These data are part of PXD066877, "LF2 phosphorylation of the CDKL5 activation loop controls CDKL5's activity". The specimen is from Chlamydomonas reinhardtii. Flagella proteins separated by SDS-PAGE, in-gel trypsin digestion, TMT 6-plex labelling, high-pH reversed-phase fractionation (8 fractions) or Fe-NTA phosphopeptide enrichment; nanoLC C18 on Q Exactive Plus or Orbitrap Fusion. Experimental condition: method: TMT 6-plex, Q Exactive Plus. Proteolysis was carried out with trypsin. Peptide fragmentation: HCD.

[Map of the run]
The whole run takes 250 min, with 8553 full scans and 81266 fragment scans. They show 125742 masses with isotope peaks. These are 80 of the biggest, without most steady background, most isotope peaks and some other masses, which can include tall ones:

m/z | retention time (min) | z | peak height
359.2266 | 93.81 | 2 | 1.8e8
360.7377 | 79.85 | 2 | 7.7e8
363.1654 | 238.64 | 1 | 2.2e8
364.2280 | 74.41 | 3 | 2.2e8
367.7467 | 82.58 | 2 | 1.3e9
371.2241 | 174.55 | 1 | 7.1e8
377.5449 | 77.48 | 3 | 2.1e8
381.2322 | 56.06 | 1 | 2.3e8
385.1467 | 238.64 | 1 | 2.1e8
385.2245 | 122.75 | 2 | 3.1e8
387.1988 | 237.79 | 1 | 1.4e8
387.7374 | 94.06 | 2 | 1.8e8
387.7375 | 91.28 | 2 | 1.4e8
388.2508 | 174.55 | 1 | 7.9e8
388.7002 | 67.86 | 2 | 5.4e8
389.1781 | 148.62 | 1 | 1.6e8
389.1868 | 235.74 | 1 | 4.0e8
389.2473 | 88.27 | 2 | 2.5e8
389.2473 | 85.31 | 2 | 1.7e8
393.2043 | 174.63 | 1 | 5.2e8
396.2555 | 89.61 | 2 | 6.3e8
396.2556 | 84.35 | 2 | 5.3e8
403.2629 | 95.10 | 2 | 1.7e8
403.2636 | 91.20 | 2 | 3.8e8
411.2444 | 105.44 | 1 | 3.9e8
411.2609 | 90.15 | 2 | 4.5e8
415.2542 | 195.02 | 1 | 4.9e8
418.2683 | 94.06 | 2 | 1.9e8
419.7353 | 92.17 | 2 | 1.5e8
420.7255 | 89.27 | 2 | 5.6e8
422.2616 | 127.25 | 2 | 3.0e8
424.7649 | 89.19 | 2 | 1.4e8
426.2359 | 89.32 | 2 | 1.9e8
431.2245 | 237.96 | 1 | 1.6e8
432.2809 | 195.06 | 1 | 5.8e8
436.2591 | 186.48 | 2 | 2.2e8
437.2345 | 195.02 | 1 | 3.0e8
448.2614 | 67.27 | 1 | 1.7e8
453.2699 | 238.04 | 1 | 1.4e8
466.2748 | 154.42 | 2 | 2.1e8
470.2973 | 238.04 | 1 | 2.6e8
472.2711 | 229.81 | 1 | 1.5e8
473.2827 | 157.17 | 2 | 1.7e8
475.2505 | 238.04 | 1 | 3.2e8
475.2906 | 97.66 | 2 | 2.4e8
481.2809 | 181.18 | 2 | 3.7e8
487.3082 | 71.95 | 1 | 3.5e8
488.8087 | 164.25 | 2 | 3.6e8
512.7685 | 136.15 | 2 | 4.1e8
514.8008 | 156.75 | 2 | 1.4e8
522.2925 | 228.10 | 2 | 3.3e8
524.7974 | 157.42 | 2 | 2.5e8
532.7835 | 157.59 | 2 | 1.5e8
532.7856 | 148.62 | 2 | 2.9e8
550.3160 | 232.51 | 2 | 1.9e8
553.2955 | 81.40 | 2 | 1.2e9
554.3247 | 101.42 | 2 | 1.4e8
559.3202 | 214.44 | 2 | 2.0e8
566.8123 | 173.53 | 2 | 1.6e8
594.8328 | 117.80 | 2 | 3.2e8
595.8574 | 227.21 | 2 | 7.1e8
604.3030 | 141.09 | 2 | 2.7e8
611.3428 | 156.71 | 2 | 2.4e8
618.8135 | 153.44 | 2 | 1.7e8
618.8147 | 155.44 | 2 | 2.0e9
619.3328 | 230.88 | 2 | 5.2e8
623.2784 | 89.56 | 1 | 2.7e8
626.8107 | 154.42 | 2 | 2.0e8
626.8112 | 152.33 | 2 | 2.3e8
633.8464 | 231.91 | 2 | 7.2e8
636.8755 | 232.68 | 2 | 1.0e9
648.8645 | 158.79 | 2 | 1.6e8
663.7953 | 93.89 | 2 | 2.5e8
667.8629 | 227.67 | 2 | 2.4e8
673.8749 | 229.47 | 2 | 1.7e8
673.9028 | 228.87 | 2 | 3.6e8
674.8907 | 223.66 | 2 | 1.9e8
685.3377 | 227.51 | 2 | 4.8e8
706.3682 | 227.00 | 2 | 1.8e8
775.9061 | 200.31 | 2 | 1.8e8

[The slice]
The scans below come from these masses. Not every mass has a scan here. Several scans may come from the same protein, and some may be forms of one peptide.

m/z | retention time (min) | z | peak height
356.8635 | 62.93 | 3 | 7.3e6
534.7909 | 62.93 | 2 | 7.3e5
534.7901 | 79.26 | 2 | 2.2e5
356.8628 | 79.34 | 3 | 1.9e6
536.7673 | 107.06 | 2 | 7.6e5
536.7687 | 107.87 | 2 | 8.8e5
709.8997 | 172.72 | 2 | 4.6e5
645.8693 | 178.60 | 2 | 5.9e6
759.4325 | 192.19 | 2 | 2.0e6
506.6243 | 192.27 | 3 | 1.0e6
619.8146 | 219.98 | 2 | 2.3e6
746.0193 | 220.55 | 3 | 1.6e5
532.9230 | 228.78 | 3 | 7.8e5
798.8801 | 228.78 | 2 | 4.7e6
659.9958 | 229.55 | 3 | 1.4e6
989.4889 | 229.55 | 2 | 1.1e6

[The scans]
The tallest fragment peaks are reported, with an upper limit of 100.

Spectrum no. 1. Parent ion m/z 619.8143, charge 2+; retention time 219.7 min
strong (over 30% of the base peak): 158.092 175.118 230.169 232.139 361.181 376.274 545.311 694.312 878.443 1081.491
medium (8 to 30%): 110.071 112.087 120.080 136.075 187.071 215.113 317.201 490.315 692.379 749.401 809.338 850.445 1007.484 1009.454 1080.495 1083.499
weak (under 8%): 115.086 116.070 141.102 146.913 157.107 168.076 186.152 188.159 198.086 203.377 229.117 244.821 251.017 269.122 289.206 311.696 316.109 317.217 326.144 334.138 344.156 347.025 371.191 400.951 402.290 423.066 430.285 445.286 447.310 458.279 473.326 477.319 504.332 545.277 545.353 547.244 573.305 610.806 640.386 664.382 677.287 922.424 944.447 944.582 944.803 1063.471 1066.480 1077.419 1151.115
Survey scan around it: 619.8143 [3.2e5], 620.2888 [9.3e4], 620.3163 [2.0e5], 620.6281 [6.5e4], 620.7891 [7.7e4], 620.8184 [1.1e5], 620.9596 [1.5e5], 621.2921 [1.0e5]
Ion assignments: y6 at 694.312, b3 at 545.311, intact tag at 230.169, y2 at 232.139, y1 at 175.118, b6 at 878.443, y1-17 at 158.092, y3 at 361.181, b5 at 749.401, imm(F) at 120.080, b1 at 317.201, a6 at 850.445, imm(R-17) at 112.087, b4 at 692.379, y7 at 809.338, b7 at 1007.484, int. GE at 187.071, y2-17 at 215.113, b2 at 430.285, y5 at 547.244, a2 at 402.290, y6-17 at 677.287, a4 at 664.382, y8 at 922.424, prec-18^2 at 610.806, a1 at 289.206, int. FGE at 334.138, int. LD at 229.117, y3-17 at 344.156, y1-18 at 157.107
Proposed peptide: [TMT6plex]-SLDFGEEGR
Match probability: 99%

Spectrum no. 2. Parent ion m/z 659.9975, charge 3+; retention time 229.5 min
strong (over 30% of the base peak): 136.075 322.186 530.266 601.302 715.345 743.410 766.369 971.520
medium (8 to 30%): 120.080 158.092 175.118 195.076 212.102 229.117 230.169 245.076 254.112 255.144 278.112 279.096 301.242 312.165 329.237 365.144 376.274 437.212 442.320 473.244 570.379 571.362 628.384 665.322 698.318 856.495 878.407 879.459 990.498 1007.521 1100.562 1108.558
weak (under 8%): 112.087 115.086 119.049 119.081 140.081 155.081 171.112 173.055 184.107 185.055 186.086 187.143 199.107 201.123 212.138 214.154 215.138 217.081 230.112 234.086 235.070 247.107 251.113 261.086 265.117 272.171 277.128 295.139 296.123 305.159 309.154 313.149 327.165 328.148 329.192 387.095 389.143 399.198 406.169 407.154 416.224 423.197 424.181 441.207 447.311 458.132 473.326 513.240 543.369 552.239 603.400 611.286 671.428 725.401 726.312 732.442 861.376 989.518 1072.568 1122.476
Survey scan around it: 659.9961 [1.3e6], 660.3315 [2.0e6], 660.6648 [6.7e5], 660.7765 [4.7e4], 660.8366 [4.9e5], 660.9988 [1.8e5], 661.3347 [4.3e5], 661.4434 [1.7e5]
Ion assignments: b5 at 743.410, imm(Y) at 136.075, y6 at 530.266, b7 at 971.520, y8 at 715.345, y7 at 601.302, b1 at 329.237, b3 at 571.362, b2 at 442.320, b8 at 1100.562, intact tag at 230.169, y1 at 175.118, y9 at 878.407, y2-17 at 255.144, y5 at 473.244, int. DE at 245.076, b6 at 856.495, y3-17 at 312.165, y8-17 at 698.318, int. YN at 278.112, a1 at 301.242, int. DL at 229.117, b4 at 628.384, y1-17 at 158.092, y3 at 329.192, y9-17 at 861.376, b5-18 at 725.401, a8 at 1072.568, int. DE-28 at 217.081, y2 at 272.171, int. EYN-18 at 389.143, y4 at 416.224, y6-17 at 513.240, int. NA at 186.086, int. DL-28 at 201.123, y11 at 1122.476, imm(R-17) at 112.087, int. EYN at 407.154, a3 at 543.369, int. YNAG at 406.169, y4-17 at 399.198, int. GP at 155.081, int. GD at 173.055
Proposed peptide: [TMT6plex]-VLEGDLDEYNAGGSGPR
Match probability: 99%

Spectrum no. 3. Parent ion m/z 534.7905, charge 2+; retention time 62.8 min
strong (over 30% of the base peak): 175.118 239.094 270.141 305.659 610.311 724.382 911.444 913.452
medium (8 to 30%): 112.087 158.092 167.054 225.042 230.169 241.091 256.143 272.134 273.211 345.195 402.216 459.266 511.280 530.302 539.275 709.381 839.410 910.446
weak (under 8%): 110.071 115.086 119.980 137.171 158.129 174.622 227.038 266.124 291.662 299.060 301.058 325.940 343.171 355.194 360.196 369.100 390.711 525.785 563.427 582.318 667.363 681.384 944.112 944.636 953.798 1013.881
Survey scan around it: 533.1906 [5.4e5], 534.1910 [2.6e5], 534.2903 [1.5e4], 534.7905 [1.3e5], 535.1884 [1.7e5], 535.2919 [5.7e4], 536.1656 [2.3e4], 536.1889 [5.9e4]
Ion assignments: y8 at 724.382, b4 at 610.311, b4^2 at 305.659, y1 at 175.118, b1 at 345.195, intact tag at 230.169, b5 at 709.381, b3 at 539.275, a3 at 511.280, y1-17 at 158.092, y6 at 530.302, b2 at 402.216, y3-17 at 272.134, y5 at 459.266, imm(R-17) at 112.087, y4-17 at 343.171, y7 at 667.363, a4 at 582.318, int. GHA at 266.124, y4 at 360.196, b6^2 at 390.711, imm(H) at 110.071, b5^2 at 355.194, a5 at 681.384, prec-18^2 at 525.785
Proposed peptide: [TMT6plex]-DGHAVAGGR
Match probability: 99%

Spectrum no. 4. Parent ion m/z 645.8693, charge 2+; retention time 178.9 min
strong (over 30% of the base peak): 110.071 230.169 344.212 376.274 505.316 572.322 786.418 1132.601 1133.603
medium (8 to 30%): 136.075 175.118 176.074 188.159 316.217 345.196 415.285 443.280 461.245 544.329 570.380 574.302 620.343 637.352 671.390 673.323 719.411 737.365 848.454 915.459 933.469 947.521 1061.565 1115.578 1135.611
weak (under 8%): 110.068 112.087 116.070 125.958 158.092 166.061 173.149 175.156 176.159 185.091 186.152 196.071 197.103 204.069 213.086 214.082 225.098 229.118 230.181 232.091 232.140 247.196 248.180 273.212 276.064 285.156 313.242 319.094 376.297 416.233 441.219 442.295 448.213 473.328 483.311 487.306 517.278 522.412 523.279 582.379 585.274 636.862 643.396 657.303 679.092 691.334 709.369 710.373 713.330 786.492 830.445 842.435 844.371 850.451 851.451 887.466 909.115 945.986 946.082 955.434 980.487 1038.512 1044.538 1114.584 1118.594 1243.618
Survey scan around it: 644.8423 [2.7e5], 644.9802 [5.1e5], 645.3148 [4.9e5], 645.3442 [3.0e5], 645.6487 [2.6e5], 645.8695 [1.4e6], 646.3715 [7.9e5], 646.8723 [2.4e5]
Ion assignments: intact tag at 230.169, y2 at 505.316, b5 at 786.418, b3 at 572.322, y1 at 376.274, b1 at 344.212, b2 at 443.280, y5 at 848.454, y3 at 620.343, y4 at 719.411, b4 at 671.390, y6 at 947.521, a2 at 415.285, b6 at 915.459, prec-17^2 at 637.352, a1 at 316.217, a3 at 544.329, prec-18^2 at 636.862, y2-18 at 487.306, a6 at 887.466, a4 at 643.396, int. VE at 229.118, y5-18 at 830.445
Proposed peptide: [TMT6plex]-NVEVDEK[TMT6plex]
Match probability: 99%
Looks chimeric with: [TMT6plex]-DATGYLEGSHPDNTAR, charge 3, m/z 644.98; its peaks: y1 at 175.118, b2 at 416.233, y4 at 461.245, b3 at 517.278, b4 at 574.302, y6 at 673.323, b5 at 737.365, b6 at 850.451

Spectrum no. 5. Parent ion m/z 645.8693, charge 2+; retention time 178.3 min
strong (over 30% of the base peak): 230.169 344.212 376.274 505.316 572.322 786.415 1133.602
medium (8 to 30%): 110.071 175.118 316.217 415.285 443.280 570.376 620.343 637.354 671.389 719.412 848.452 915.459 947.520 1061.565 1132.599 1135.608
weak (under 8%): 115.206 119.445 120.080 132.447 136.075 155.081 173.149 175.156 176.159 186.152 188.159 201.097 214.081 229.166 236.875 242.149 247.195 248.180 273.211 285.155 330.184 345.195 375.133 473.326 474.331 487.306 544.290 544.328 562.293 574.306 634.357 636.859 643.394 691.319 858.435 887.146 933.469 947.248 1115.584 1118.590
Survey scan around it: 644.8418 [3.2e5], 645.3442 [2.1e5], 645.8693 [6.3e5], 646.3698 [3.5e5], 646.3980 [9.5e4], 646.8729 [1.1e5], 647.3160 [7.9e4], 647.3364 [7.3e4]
The same precursor as scan 4. The peaks in common include scan 4's b5, b6, y1, y2, y3, y4, y5 and y6.
Ion assignments: intact tag at 230.169, y2 at 505.316, y1 at 376.274, b1 at 344.212, b3 at 572.322, b5 at 786.415, b2 at 443.280, y4 at 719.412, y3 at 620.343, a2 at 415.285, y5 at 848.452, b6 at 915.459, prec-17^2 at 637.354, y6 at 947.520, b4 at 671.389, a1 at 316.217, a3 at 544.328, y2-18 at 487.306, a4 at 643.394, prec-18^2 at 636.859
Proposed peptide: [TMT6plex]-NVEVDEK[TMT6plex]
Match probability: 99%

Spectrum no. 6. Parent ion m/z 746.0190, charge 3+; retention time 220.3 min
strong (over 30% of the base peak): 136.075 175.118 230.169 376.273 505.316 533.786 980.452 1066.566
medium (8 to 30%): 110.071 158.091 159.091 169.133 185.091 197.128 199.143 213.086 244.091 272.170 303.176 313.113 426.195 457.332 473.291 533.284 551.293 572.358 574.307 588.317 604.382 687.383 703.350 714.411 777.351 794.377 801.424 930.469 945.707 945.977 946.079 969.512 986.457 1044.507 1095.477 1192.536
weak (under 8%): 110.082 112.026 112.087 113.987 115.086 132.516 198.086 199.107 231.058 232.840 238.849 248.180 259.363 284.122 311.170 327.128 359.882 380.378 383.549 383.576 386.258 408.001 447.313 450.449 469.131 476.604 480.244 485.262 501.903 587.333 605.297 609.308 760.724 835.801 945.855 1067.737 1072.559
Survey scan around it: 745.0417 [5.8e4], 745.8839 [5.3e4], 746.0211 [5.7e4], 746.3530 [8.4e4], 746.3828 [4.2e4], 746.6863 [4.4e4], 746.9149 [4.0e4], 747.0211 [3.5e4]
Ion assignments: intact tag at 230.169, y1 at 175.118, y8 at 980.452, y10 at 1192.536, imm(W) at 159.091, y7 at 794.377, y5 at 551.293, b4 at 687.383, y5-18 at 533.284, b7 at 1044.507, b6 at 930.469, y1-17 at 158.091, b3 at 572.358, y9 at 1095.477, y3 at 303.176, int. K[TMT6plex]DD at 588.317, b5 at 801.424, b2 at 457.332, y7-17 at 777.351, int. NPD at 327.128, imm(R-17) at 112.087
Proposed peptide: VK[TMT6plex]DDNENPDWNETFGAR
Match probability: 99%

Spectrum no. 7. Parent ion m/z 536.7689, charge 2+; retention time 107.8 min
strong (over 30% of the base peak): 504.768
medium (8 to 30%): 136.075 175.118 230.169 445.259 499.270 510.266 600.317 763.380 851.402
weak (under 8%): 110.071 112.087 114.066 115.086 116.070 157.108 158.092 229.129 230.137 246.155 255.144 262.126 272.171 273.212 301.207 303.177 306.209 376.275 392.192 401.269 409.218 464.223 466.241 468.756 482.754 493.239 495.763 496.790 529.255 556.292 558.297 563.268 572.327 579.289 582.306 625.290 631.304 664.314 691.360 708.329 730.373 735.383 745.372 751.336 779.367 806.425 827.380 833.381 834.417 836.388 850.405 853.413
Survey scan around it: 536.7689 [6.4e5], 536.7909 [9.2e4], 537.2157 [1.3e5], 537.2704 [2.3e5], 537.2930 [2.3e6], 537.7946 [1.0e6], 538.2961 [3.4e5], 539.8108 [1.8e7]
Ion assignments: prec-64^2 at 504.768, y4 at 510.266, y1 at 175.118, b3-64 at 499.270, imm(Y) at 136.075, b4-64 at 600.317, intact tag at 230.169, b5-64 at 763.380, a1 at 273.212, y1-17 at 158.092, b1 at 301.207, y2-17 at 229.129, y6-64 at 708.329, y5 at 625.290, y3 at 409.218, b6-64 at 834.417, imm(R-17) at 112.087, b4 at 664.314, y3-17 at 392.192, b3 at 563.268, y4-17 at 493.239, y2 at 246.155, b5 at 827.380, y1-18 at 157.108
Proposed peptide: [TMT6plex]-AM[Oxidation]DTYAR
Match probability: 99%

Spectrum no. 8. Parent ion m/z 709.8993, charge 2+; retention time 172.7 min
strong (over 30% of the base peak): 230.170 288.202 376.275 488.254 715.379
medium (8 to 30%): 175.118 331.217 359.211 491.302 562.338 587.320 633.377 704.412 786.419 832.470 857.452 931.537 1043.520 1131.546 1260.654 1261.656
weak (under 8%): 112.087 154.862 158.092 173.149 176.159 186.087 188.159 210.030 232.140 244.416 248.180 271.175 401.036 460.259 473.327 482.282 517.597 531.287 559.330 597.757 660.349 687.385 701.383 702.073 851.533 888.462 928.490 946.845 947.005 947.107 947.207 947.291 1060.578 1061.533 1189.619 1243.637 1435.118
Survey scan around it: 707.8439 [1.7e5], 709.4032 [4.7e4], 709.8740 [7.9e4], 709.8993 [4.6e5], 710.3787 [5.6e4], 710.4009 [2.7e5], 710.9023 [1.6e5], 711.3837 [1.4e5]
Ion assignments: intact tag at 230.170, y1 at 376.275, b2 at 488.254, b4 at 715.379, b5 at 786.419, b1 at 359.211, b8 at 1043.520, b6 at 857.452, b3 at 587.320, y5 at 704.412, y3 at 562.338, a1 at 331.217, y2 at 491.302, y4 at 633.377, y7 at 931.537, y6 at 832.470, a3 at 559.330, a2 at 460.259, prec-17^2 at 701.383, y8 at 1060.578, y5-17 at 687.385, b7 at 928.490
Proposed peptide: [TMT6plex]-EEVQAAADK[TMT6plex]
Match probability: 99%

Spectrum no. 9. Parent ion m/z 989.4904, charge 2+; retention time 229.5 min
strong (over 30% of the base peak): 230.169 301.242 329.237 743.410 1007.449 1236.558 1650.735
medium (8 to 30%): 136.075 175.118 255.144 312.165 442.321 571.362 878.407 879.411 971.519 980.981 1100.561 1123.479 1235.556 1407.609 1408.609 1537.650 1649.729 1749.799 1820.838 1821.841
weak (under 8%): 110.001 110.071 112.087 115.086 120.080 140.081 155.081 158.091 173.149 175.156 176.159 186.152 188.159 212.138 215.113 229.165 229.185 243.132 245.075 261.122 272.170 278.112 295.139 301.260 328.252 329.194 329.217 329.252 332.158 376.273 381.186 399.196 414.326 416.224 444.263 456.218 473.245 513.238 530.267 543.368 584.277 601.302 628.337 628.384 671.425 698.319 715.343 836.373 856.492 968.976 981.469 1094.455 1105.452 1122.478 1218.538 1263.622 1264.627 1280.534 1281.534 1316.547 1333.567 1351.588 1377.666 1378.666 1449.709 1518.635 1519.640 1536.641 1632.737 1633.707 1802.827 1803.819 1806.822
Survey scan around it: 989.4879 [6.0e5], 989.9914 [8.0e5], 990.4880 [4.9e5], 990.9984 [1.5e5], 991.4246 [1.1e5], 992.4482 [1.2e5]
Same neutral mass as scan 2, in a different charge state and at about the same time. Shared peaks include scan 2's y3, y4, y5, y6, y7, y8, y9 and y11.
Ion assignments: intact tag at 230.169, b1 at 329.237, a1 at 301.242, y10 at 1007.449, b5 at 743.410, b2 at 442.321, b3 at 571.362, y12 at 1235.556, b7 at 971.519, y2-17 at 255.144, y3-17 at 312.165, y9 isotope at 879.411, y9 at 878.407, b8 at 1100.561, y14 at 1407.609, y1 at 175.118, imm(Y) at 136.075, y16 at 1649.729, a3 at 543.368, y6 at 530.267, y2 at 272.170, y7 at 601.302, y11 at 1122.478, y3 at 329.194, y1-17 at 158.091, a2 at 414.326, y15 at 1536.641, b4 at 628.384, y8 at 715.343, b6 at 856.492, b9 isotope at 1264.627, y8-17 at 698.319, imm(R-17) at 112.087, y5 at 473.245, y6-17 at 513.238, y4-17 at 399.196, int. YN at 278.112, b9 at 1263.622, y5-17 at 456.218, y15-18 at 1518.635, y13-17 at 1333.567, y4 at 416.224, b14-17 at 1632.737, y11-17 at 1105.452, b10 at 1377.666, y7-17 at 584.277, int. DE at 245.075, int. GP at 155.081, y12-17 at 1218.538, int. LE at 243.132
Proposed peptide: [TMT6plex]-VLEGDLDEYNAGGSGPR
Match probability: 99%

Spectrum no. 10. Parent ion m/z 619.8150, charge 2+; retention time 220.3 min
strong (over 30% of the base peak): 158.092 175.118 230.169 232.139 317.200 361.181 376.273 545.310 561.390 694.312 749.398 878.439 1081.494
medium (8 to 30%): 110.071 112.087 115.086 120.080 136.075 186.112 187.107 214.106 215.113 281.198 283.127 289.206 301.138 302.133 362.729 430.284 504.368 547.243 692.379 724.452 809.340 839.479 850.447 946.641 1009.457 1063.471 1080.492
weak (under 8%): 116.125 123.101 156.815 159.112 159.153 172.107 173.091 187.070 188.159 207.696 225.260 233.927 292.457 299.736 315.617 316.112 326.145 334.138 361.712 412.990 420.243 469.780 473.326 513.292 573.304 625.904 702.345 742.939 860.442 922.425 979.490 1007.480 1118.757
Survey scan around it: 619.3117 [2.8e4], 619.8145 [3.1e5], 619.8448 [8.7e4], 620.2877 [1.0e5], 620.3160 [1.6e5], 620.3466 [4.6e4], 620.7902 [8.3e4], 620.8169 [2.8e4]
Same precursor as scan 1. Shared peaks include scan 1's b7, y1, y2, y3, y5, y6, y7 and y8.
Ion assignments: intact tag at 230.169, y6 at 694.312, b3 at 545.310, y2 at 232.139, y1 at 175.118, b6 at 878.439, y1-17 at 158.092, y3 at 361.181, b1 at 317.200, b5 at 749.398, a6 at 850.447, b4 at 692.379, b2 at 430.284, imm(R-17) at 112.087, y2-17 at 215.113, y5 at 547.243, imm(F) at 120.080, y7 at 809.340, a1 at 289.206, y8 at 922.425, int. GE at 187.070, int. FGE at 334.138, b7 at 1007.480, a7 at 979.490, int. GEE at 316.112
Proposed peptide: [TMT6plex]-SLDFGEEGR
Match probability: 99%

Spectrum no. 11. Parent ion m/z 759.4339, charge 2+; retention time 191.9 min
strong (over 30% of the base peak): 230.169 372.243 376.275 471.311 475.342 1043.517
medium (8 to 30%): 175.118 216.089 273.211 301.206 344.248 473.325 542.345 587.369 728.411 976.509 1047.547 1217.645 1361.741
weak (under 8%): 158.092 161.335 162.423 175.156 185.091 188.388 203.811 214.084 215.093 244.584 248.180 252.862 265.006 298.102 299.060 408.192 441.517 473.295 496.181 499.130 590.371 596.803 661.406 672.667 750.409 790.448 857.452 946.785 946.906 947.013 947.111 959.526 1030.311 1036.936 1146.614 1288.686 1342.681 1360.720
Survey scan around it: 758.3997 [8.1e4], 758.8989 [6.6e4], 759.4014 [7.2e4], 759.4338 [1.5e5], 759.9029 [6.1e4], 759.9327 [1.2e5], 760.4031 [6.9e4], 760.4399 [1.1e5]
Ion assignments: intact tag at 230.169, y2 at 475.342, b2 at 372.243, y1 at 376.275, b9 at 1043.517, b3 at 471.311, b4 at 542.345, b1 at 301.206, y8 at 1047.547, a1 at 273.211, y7 at 976.509, y10 at 1217.645, a2 at 344.248, b6 at 728.411, y5 at 790.448, y9 at 1146.614, b7 at 857.452, y4 at 661.406, y3 at 590.371
Proposed peptide: [TMT6plex]-AAVAGEEADVK[TMT6plex]
Match probability: 99%

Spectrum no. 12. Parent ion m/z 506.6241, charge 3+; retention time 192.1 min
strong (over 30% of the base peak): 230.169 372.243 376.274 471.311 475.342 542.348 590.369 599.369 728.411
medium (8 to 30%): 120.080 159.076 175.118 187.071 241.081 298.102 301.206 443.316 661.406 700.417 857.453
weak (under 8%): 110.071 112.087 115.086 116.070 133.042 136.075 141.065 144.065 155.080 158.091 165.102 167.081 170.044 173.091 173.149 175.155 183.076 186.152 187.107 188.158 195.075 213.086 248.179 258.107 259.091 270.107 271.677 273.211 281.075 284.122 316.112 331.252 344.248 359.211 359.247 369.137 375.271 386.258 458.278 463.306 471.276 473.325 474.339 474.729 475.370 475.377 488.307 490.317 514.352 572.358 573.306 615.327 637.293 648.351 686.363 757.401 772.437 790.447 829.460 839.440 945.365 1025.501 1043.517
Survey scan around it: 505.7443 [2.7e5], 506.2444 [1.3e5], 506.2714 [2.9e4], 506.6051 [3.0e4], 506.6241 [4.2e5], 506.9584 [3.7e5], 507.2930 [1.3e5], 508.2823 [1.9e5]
The same neutral mass as scan 11, in a different charge state and at about the same time. Recurring here: scan 11's b6, b7, b9, y1, y2, y3, y4 and y5.
Ion assignments: y1 at 376.274, b3 at 471.311, y2 at 475.342, b6 at 728.411, b5 at 599.369, b4 at 542.348, y3 at 590.369, intact tag at 230.169, b2 at 372.243, int. GE at 187.071, y4 at 661.406, a6 at 700.417, b1 at 301.206, b7 at 857.453, int. EE-18 at 241.081, a3 at 443.316, int. GEE-18 at 298.102, int. GE-28 at 159.076, b9 at 1043.517, a2 at 344.248, a1 at 273.211, int. EE at 259.091, int. AGE at 258.107, int. GEE at 316.112, y5-18 at 772.437, a4 at 514.352, y5 at 790.447, y3-18 at 572.358, a7 at 829.460, y1-17 at 359.247, b9-18 at 1025.501, b7-18 at 839.440
Proposed peptide: [TMT6plex]-AAVAGEEADVK[TMT6plex]
Match probability: 99%

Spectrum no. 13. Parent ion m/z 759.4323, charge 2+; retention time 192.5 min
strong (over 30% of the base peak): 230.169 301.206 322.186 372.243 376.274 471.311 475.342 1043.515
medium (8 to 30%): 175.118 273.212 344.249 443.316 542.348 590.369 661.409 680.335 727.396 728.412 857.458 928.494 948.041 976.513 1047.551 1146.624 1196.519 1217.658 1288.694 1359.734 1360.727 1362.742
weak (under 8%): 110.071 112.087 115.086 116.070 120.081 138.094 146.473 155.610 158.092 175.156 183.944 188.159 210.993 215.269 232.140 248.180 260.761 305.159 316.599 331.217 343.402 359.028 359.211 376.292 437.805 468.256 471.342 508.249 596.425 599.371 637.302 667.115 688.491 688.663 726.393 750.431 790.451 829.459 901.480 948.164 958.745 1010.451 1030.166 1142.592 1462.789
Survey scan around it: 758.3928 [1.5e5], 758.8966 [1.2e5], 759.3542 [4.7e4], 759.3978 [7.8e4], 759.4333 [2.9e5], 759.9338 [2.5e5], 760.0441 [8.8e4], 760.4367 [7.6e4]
The same neutral mass as scan 12, in a different charge state and at about the same time. The peaks in common include that scan's b6, b7, b9, y1, y2, y3, y4 and y5.
Ion assignments: intact tag at 230.169, y2 at 475.342, b2 at 372.243, b3 at 471.311, b9 at 1043.515, y1 at 376.274, b1 at 301.206, b4 at 542.348, y8 at 1047.551, b6 at 728.412, y7 at 976.513, a3 at 443.316, y9 at 1146.624, y4 at 661.409, a2 at 344.249, b7 at 857.458, a1 at 273.212, y10 at 1217.658, b8 at 928.494, y3 at 590.369, y5 at 790.451, b10 at 1142.592, b5 at 599.371, prec-18^2 at 750.431, a7 at 829.459, y6-18 at 901.480
Proposed peptide: [TMT6plex]-AAVAGEEADVK[TMT6plex]
Match probability: 99%

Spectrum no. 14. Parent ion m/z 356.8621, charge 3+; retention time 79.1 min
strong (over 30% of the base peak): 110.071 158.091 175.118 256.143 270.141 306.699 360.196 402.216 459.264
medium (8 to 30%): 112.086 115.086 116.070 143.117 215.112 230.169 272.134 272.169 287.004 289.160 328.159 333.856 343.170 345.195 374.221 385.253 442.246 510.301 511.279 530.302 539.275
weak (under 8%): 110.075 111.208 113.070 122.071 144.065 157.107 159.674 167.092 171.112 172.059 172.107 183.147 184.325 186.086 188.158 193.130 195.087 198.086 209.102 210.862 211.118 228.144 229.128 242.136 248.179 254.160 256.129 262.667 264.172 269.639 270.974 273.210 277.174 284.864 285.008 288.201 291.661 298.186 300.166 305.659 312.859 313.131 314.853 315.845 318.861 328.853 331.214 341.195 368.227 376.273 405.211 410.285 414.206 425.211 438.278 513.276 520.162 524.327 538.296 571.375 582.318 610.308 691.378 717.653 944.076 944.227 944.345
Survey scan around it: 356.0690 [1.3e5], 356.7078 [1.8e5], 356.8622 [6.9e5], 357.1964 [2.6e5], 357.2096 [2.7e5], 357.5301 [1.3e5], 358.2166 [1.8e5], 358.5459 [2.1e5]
The same neutral mass as scan 3, in a different charge state, but 16 min later. Shared peaks include that scan's b2, b3, b4, b4^2, y1, y4, y5 and y6.
Ion assignments: imm(H) at 110.071, b2 at 402.216, b3^2 at 270.141, y4 at 360.196, y1 at 175.118, y5 at 459.264, y1-17 at 158.091, b3 at 539.275, b1 at 345.195, y6 at 530.302, intact tag at 230.169, y3-17 at 272.134, int. AV-28 at 143.117, imm(R-17) at 112.086, y3 at 289.160, y2-17 at 215.112, a2 at 374.221, y4-17 at 343.170, a3 at 511.279, int. AV at 171.112, b4^2 at 305.659, int. GH-28 at 167.092, b4 at 610.308, int. GH at 195.087, a4 at 582.318, int. HA at 209.102, y6-17 at 513.276, int. AGG at 186.086, y1-18 at 157.107
Proposed peptide: [TMT6plex]-DGHAVAGGR
Match probability: 99%

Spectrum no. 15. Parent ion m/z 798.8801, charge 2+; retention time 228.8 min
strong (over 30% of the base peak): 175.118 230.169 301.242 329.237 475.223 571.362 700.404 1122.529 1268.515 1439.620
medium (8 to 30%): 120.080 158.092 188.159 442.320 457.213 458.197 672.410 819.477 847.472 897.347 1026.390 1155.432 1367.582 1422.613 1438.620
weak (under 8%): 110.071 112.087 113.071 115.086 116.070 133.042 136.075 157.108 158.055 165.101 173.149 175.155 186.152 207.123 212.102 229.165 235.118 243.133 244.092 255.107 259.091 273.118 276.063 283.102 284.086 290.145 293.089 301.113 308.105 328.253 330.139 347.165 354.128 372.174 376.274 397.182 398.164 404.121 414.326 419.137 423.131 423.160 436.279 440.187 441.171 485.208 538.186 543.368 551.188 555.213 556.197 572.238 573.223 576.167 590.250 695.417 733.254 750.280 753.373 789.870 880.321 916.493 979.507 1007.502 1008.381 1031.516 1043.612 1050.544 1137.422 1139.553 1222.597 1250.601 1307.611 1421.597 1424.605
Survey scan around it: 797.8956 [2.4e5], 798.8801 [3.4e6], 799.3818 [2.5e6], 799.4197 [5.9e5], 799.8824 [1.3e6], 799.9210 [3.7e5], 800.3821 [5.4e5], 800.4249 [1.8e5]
Ion assignments: y4 at 475.223, intact tag at 230.169, y1 at 175.118, b1 at 329.237, a1 at 301.242, b4 at 700.404, y10 at 1268.515, b7 at 1122.529, b3 at 571.362, b2 at 442.320, b5 at 847.472, y9 at 1155.432, y7 at 897.347, y8 at 1026.390, y4-17 at 458.197, y4-18 at 457.213, y1-17 at 158.092, imm(F) at 120.080, a4 at 672.410, a5 at 819.477, imm(C(cam)) at 133.042, y3 at 347.165, a6 at 979.507, b6 at 1007.502, y2-17 at 273.118, y3-17 at 330.139, imm(R-17) at 112.087, y6 at 750.280, int. C[Carbamidomethyl]D at 276.063, a3 at 543.368, a2 at 414.326, y5 at 590.250, y9-18 at 1137.422, prec-18^2 at 789.870, y8-18 at 1008.381, y5-17 at 573.223, int. IEE at 372.174, int. IE at 243.133, int. C[Carbamidomethyl]DQ at 404.121, int. FC[Carbamidomethyl] at 308.105, int. FC[Carbamidomethyl]D at 423.131, y2 at 290.145, y1-18 at 157.108, y6-17 at 733.254, int. EE at 259.091, int. DQG at 301.113, int. DQ at 244.092, y7-17 at 880.321, y5-18 at 572.238, b9 at 1307.611, int. FC[Carbamidomethyl]DQ at 551.188
Proposed peptide: [TMT6plex]-VIEEFC[Carbamidomethyl]DQGDR
Match probability: 99%

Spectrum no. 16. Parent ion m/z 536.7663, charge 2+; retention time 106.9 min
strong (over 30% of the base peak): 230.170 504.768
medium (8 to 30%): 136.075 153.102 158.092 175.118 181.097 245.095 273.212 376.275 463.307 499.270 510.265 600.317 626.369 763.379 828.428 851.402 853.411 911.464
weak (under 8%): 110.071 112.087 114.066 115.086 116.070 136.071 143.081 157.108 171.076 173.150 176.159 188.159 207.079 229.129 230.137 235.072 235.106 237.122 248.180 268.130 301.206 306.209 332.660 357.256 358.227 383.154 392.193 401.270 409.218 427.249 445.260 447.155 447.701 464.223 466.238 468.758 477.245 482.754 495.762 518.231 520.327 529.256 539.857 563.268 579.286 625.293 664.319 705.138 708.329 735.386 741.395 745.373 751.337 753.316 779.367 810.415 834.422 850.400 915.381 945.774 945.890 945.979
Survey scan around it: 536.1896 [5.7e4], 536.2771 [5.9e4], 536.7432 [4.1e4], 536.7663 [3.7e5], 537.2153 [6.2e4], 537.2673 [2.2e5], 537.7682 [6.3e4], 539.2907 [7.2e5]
The same precursor as scan 7. Shared peaks include scan 7's b1, b3, b4, y1, y3, y4 and y5.
Ion assignments: prec-64^2 at 504.768, intact tag at 230.170, y4 at 510.265, y1 at 175.118, b3-64 at 499.270, imm(Y) at 136.075, b4-64 at 600.317, b5-64 at 763.379, a1 at 273.212, y1-17 at 158.092, b1 at 301.206, y2-17 at 229.129, b6-64 at 834.422, imm(R-17) at 112.087, y3 at 409.218, b3 at 563.268, y6-64 at 708.329, y5 at 625.293, b4 at 664.319, y3-17 at 392.193, y1-18 at 157.108
Proposed peptide: [TMT6plex]-AM[Oxidation]DTYAR
Match probability: 98%

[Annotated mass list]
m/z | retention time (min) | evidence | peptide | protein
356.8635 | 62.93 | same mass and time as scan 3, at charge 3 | [TMT6plex]-DGHAVAGGR | Uncharacterized protein (A8JBB0)
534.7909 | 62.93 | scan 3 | [TMT6plex]-DGHAVAGGR | Uncharacterized protein (A8JBB0)
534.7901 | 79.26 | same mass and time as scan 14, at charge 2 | [TMT6plex]-DGHAVAGGR | Uncharacterized protein (A8JBB0)
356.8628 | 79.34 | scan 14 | [TMT6plex]-DGHAVAGGR | Uncharacterized protein (A8JBB0)
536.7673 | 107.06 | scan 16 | [TMT6plex]-AM[Oxidation]DTYAR | AAA+ ATPase domain-containing protein (A0A2K3DN16)
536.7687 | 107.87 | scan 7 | [TMT6plex]-AM[Oxidation]DTYAR | AAA+ ATPase domain-containing protein (A0A2K3DN16)
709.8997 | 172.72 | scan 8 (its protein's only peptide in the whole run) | [TMT6plex]-EEVQAAADK[TMT6plex] | Uncharacterized protein (A0A2K3D5G8) (rests on one peptide)
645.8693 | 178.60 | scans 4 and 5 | [TMT6plex]-NVEVDEK[TMT6plex] | Uncharacterized protein (A8JBB0)
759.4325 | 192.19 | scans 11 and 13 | [TMT6plex]-AAVAGEEADVK[TMT6plex] | AAA+ ATPase domain-containing protein (A0A2K3DN16)
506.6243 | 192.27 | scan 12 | [TMT6plex]-AAVAGEEADVK[TMT6plex] | AAA+ ATPase domain-containing protein (A0A2K3DN16)
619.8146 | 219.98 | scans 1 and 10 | [TMT6plex]-SLDFGEEGR | AAA+ ATPase domain-containing protein (A0A2K3DN16)
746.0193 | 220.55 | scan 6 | VK[TMT6plex]DDNENPDWNETFGAR | Uncharacterized protein (A8JBB0)
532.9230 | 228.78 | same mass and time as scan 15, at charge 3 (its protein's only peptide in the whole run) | [TMT6plex]-VIEEFC[Carbamidomethyl]DQGDR | Phosphodiesterase (A0A2K3D180) (rests on one peptide)
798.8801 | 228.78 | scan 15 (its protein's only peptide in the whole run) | [TMT6plex]-VIEEFC[Carbamidomethyl]DQGDR | Phosphodiesterase (A0A2K3D180) (rests on one peptide)
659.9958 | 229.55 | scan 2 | [TMT6plex]-VLEGDLDEYNAGGSGPR | AAA+ ATPase domain-containing protein (A0A2K3DN16)
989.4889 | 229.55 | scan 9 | [TMT6plex]-VLEGDLDEYNAGGSGPR | AAA+ ATPase domain-containing protein (A0A2K3DN16)

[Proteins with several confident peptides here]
- Scans 1, 2, 7, 9, 10, 11, 12, 13 and 16: 4 peptides of AAA+ ATPase domain-containing protein (CHLRE_06g265950v5, A0A2K3DN16). These scans cover residues 1552-1560, 3037-3053, 3382-3392 and 3523-3529 of its 5593 residues.
- Scans 3, 4, 5, 6 and 14: 3 peptides of Uncharacterized protein (CHLRE_16g685573v5, A8JBB0). These scans cover residues 44-60, 218-226 and 286-292 of its 403 residues.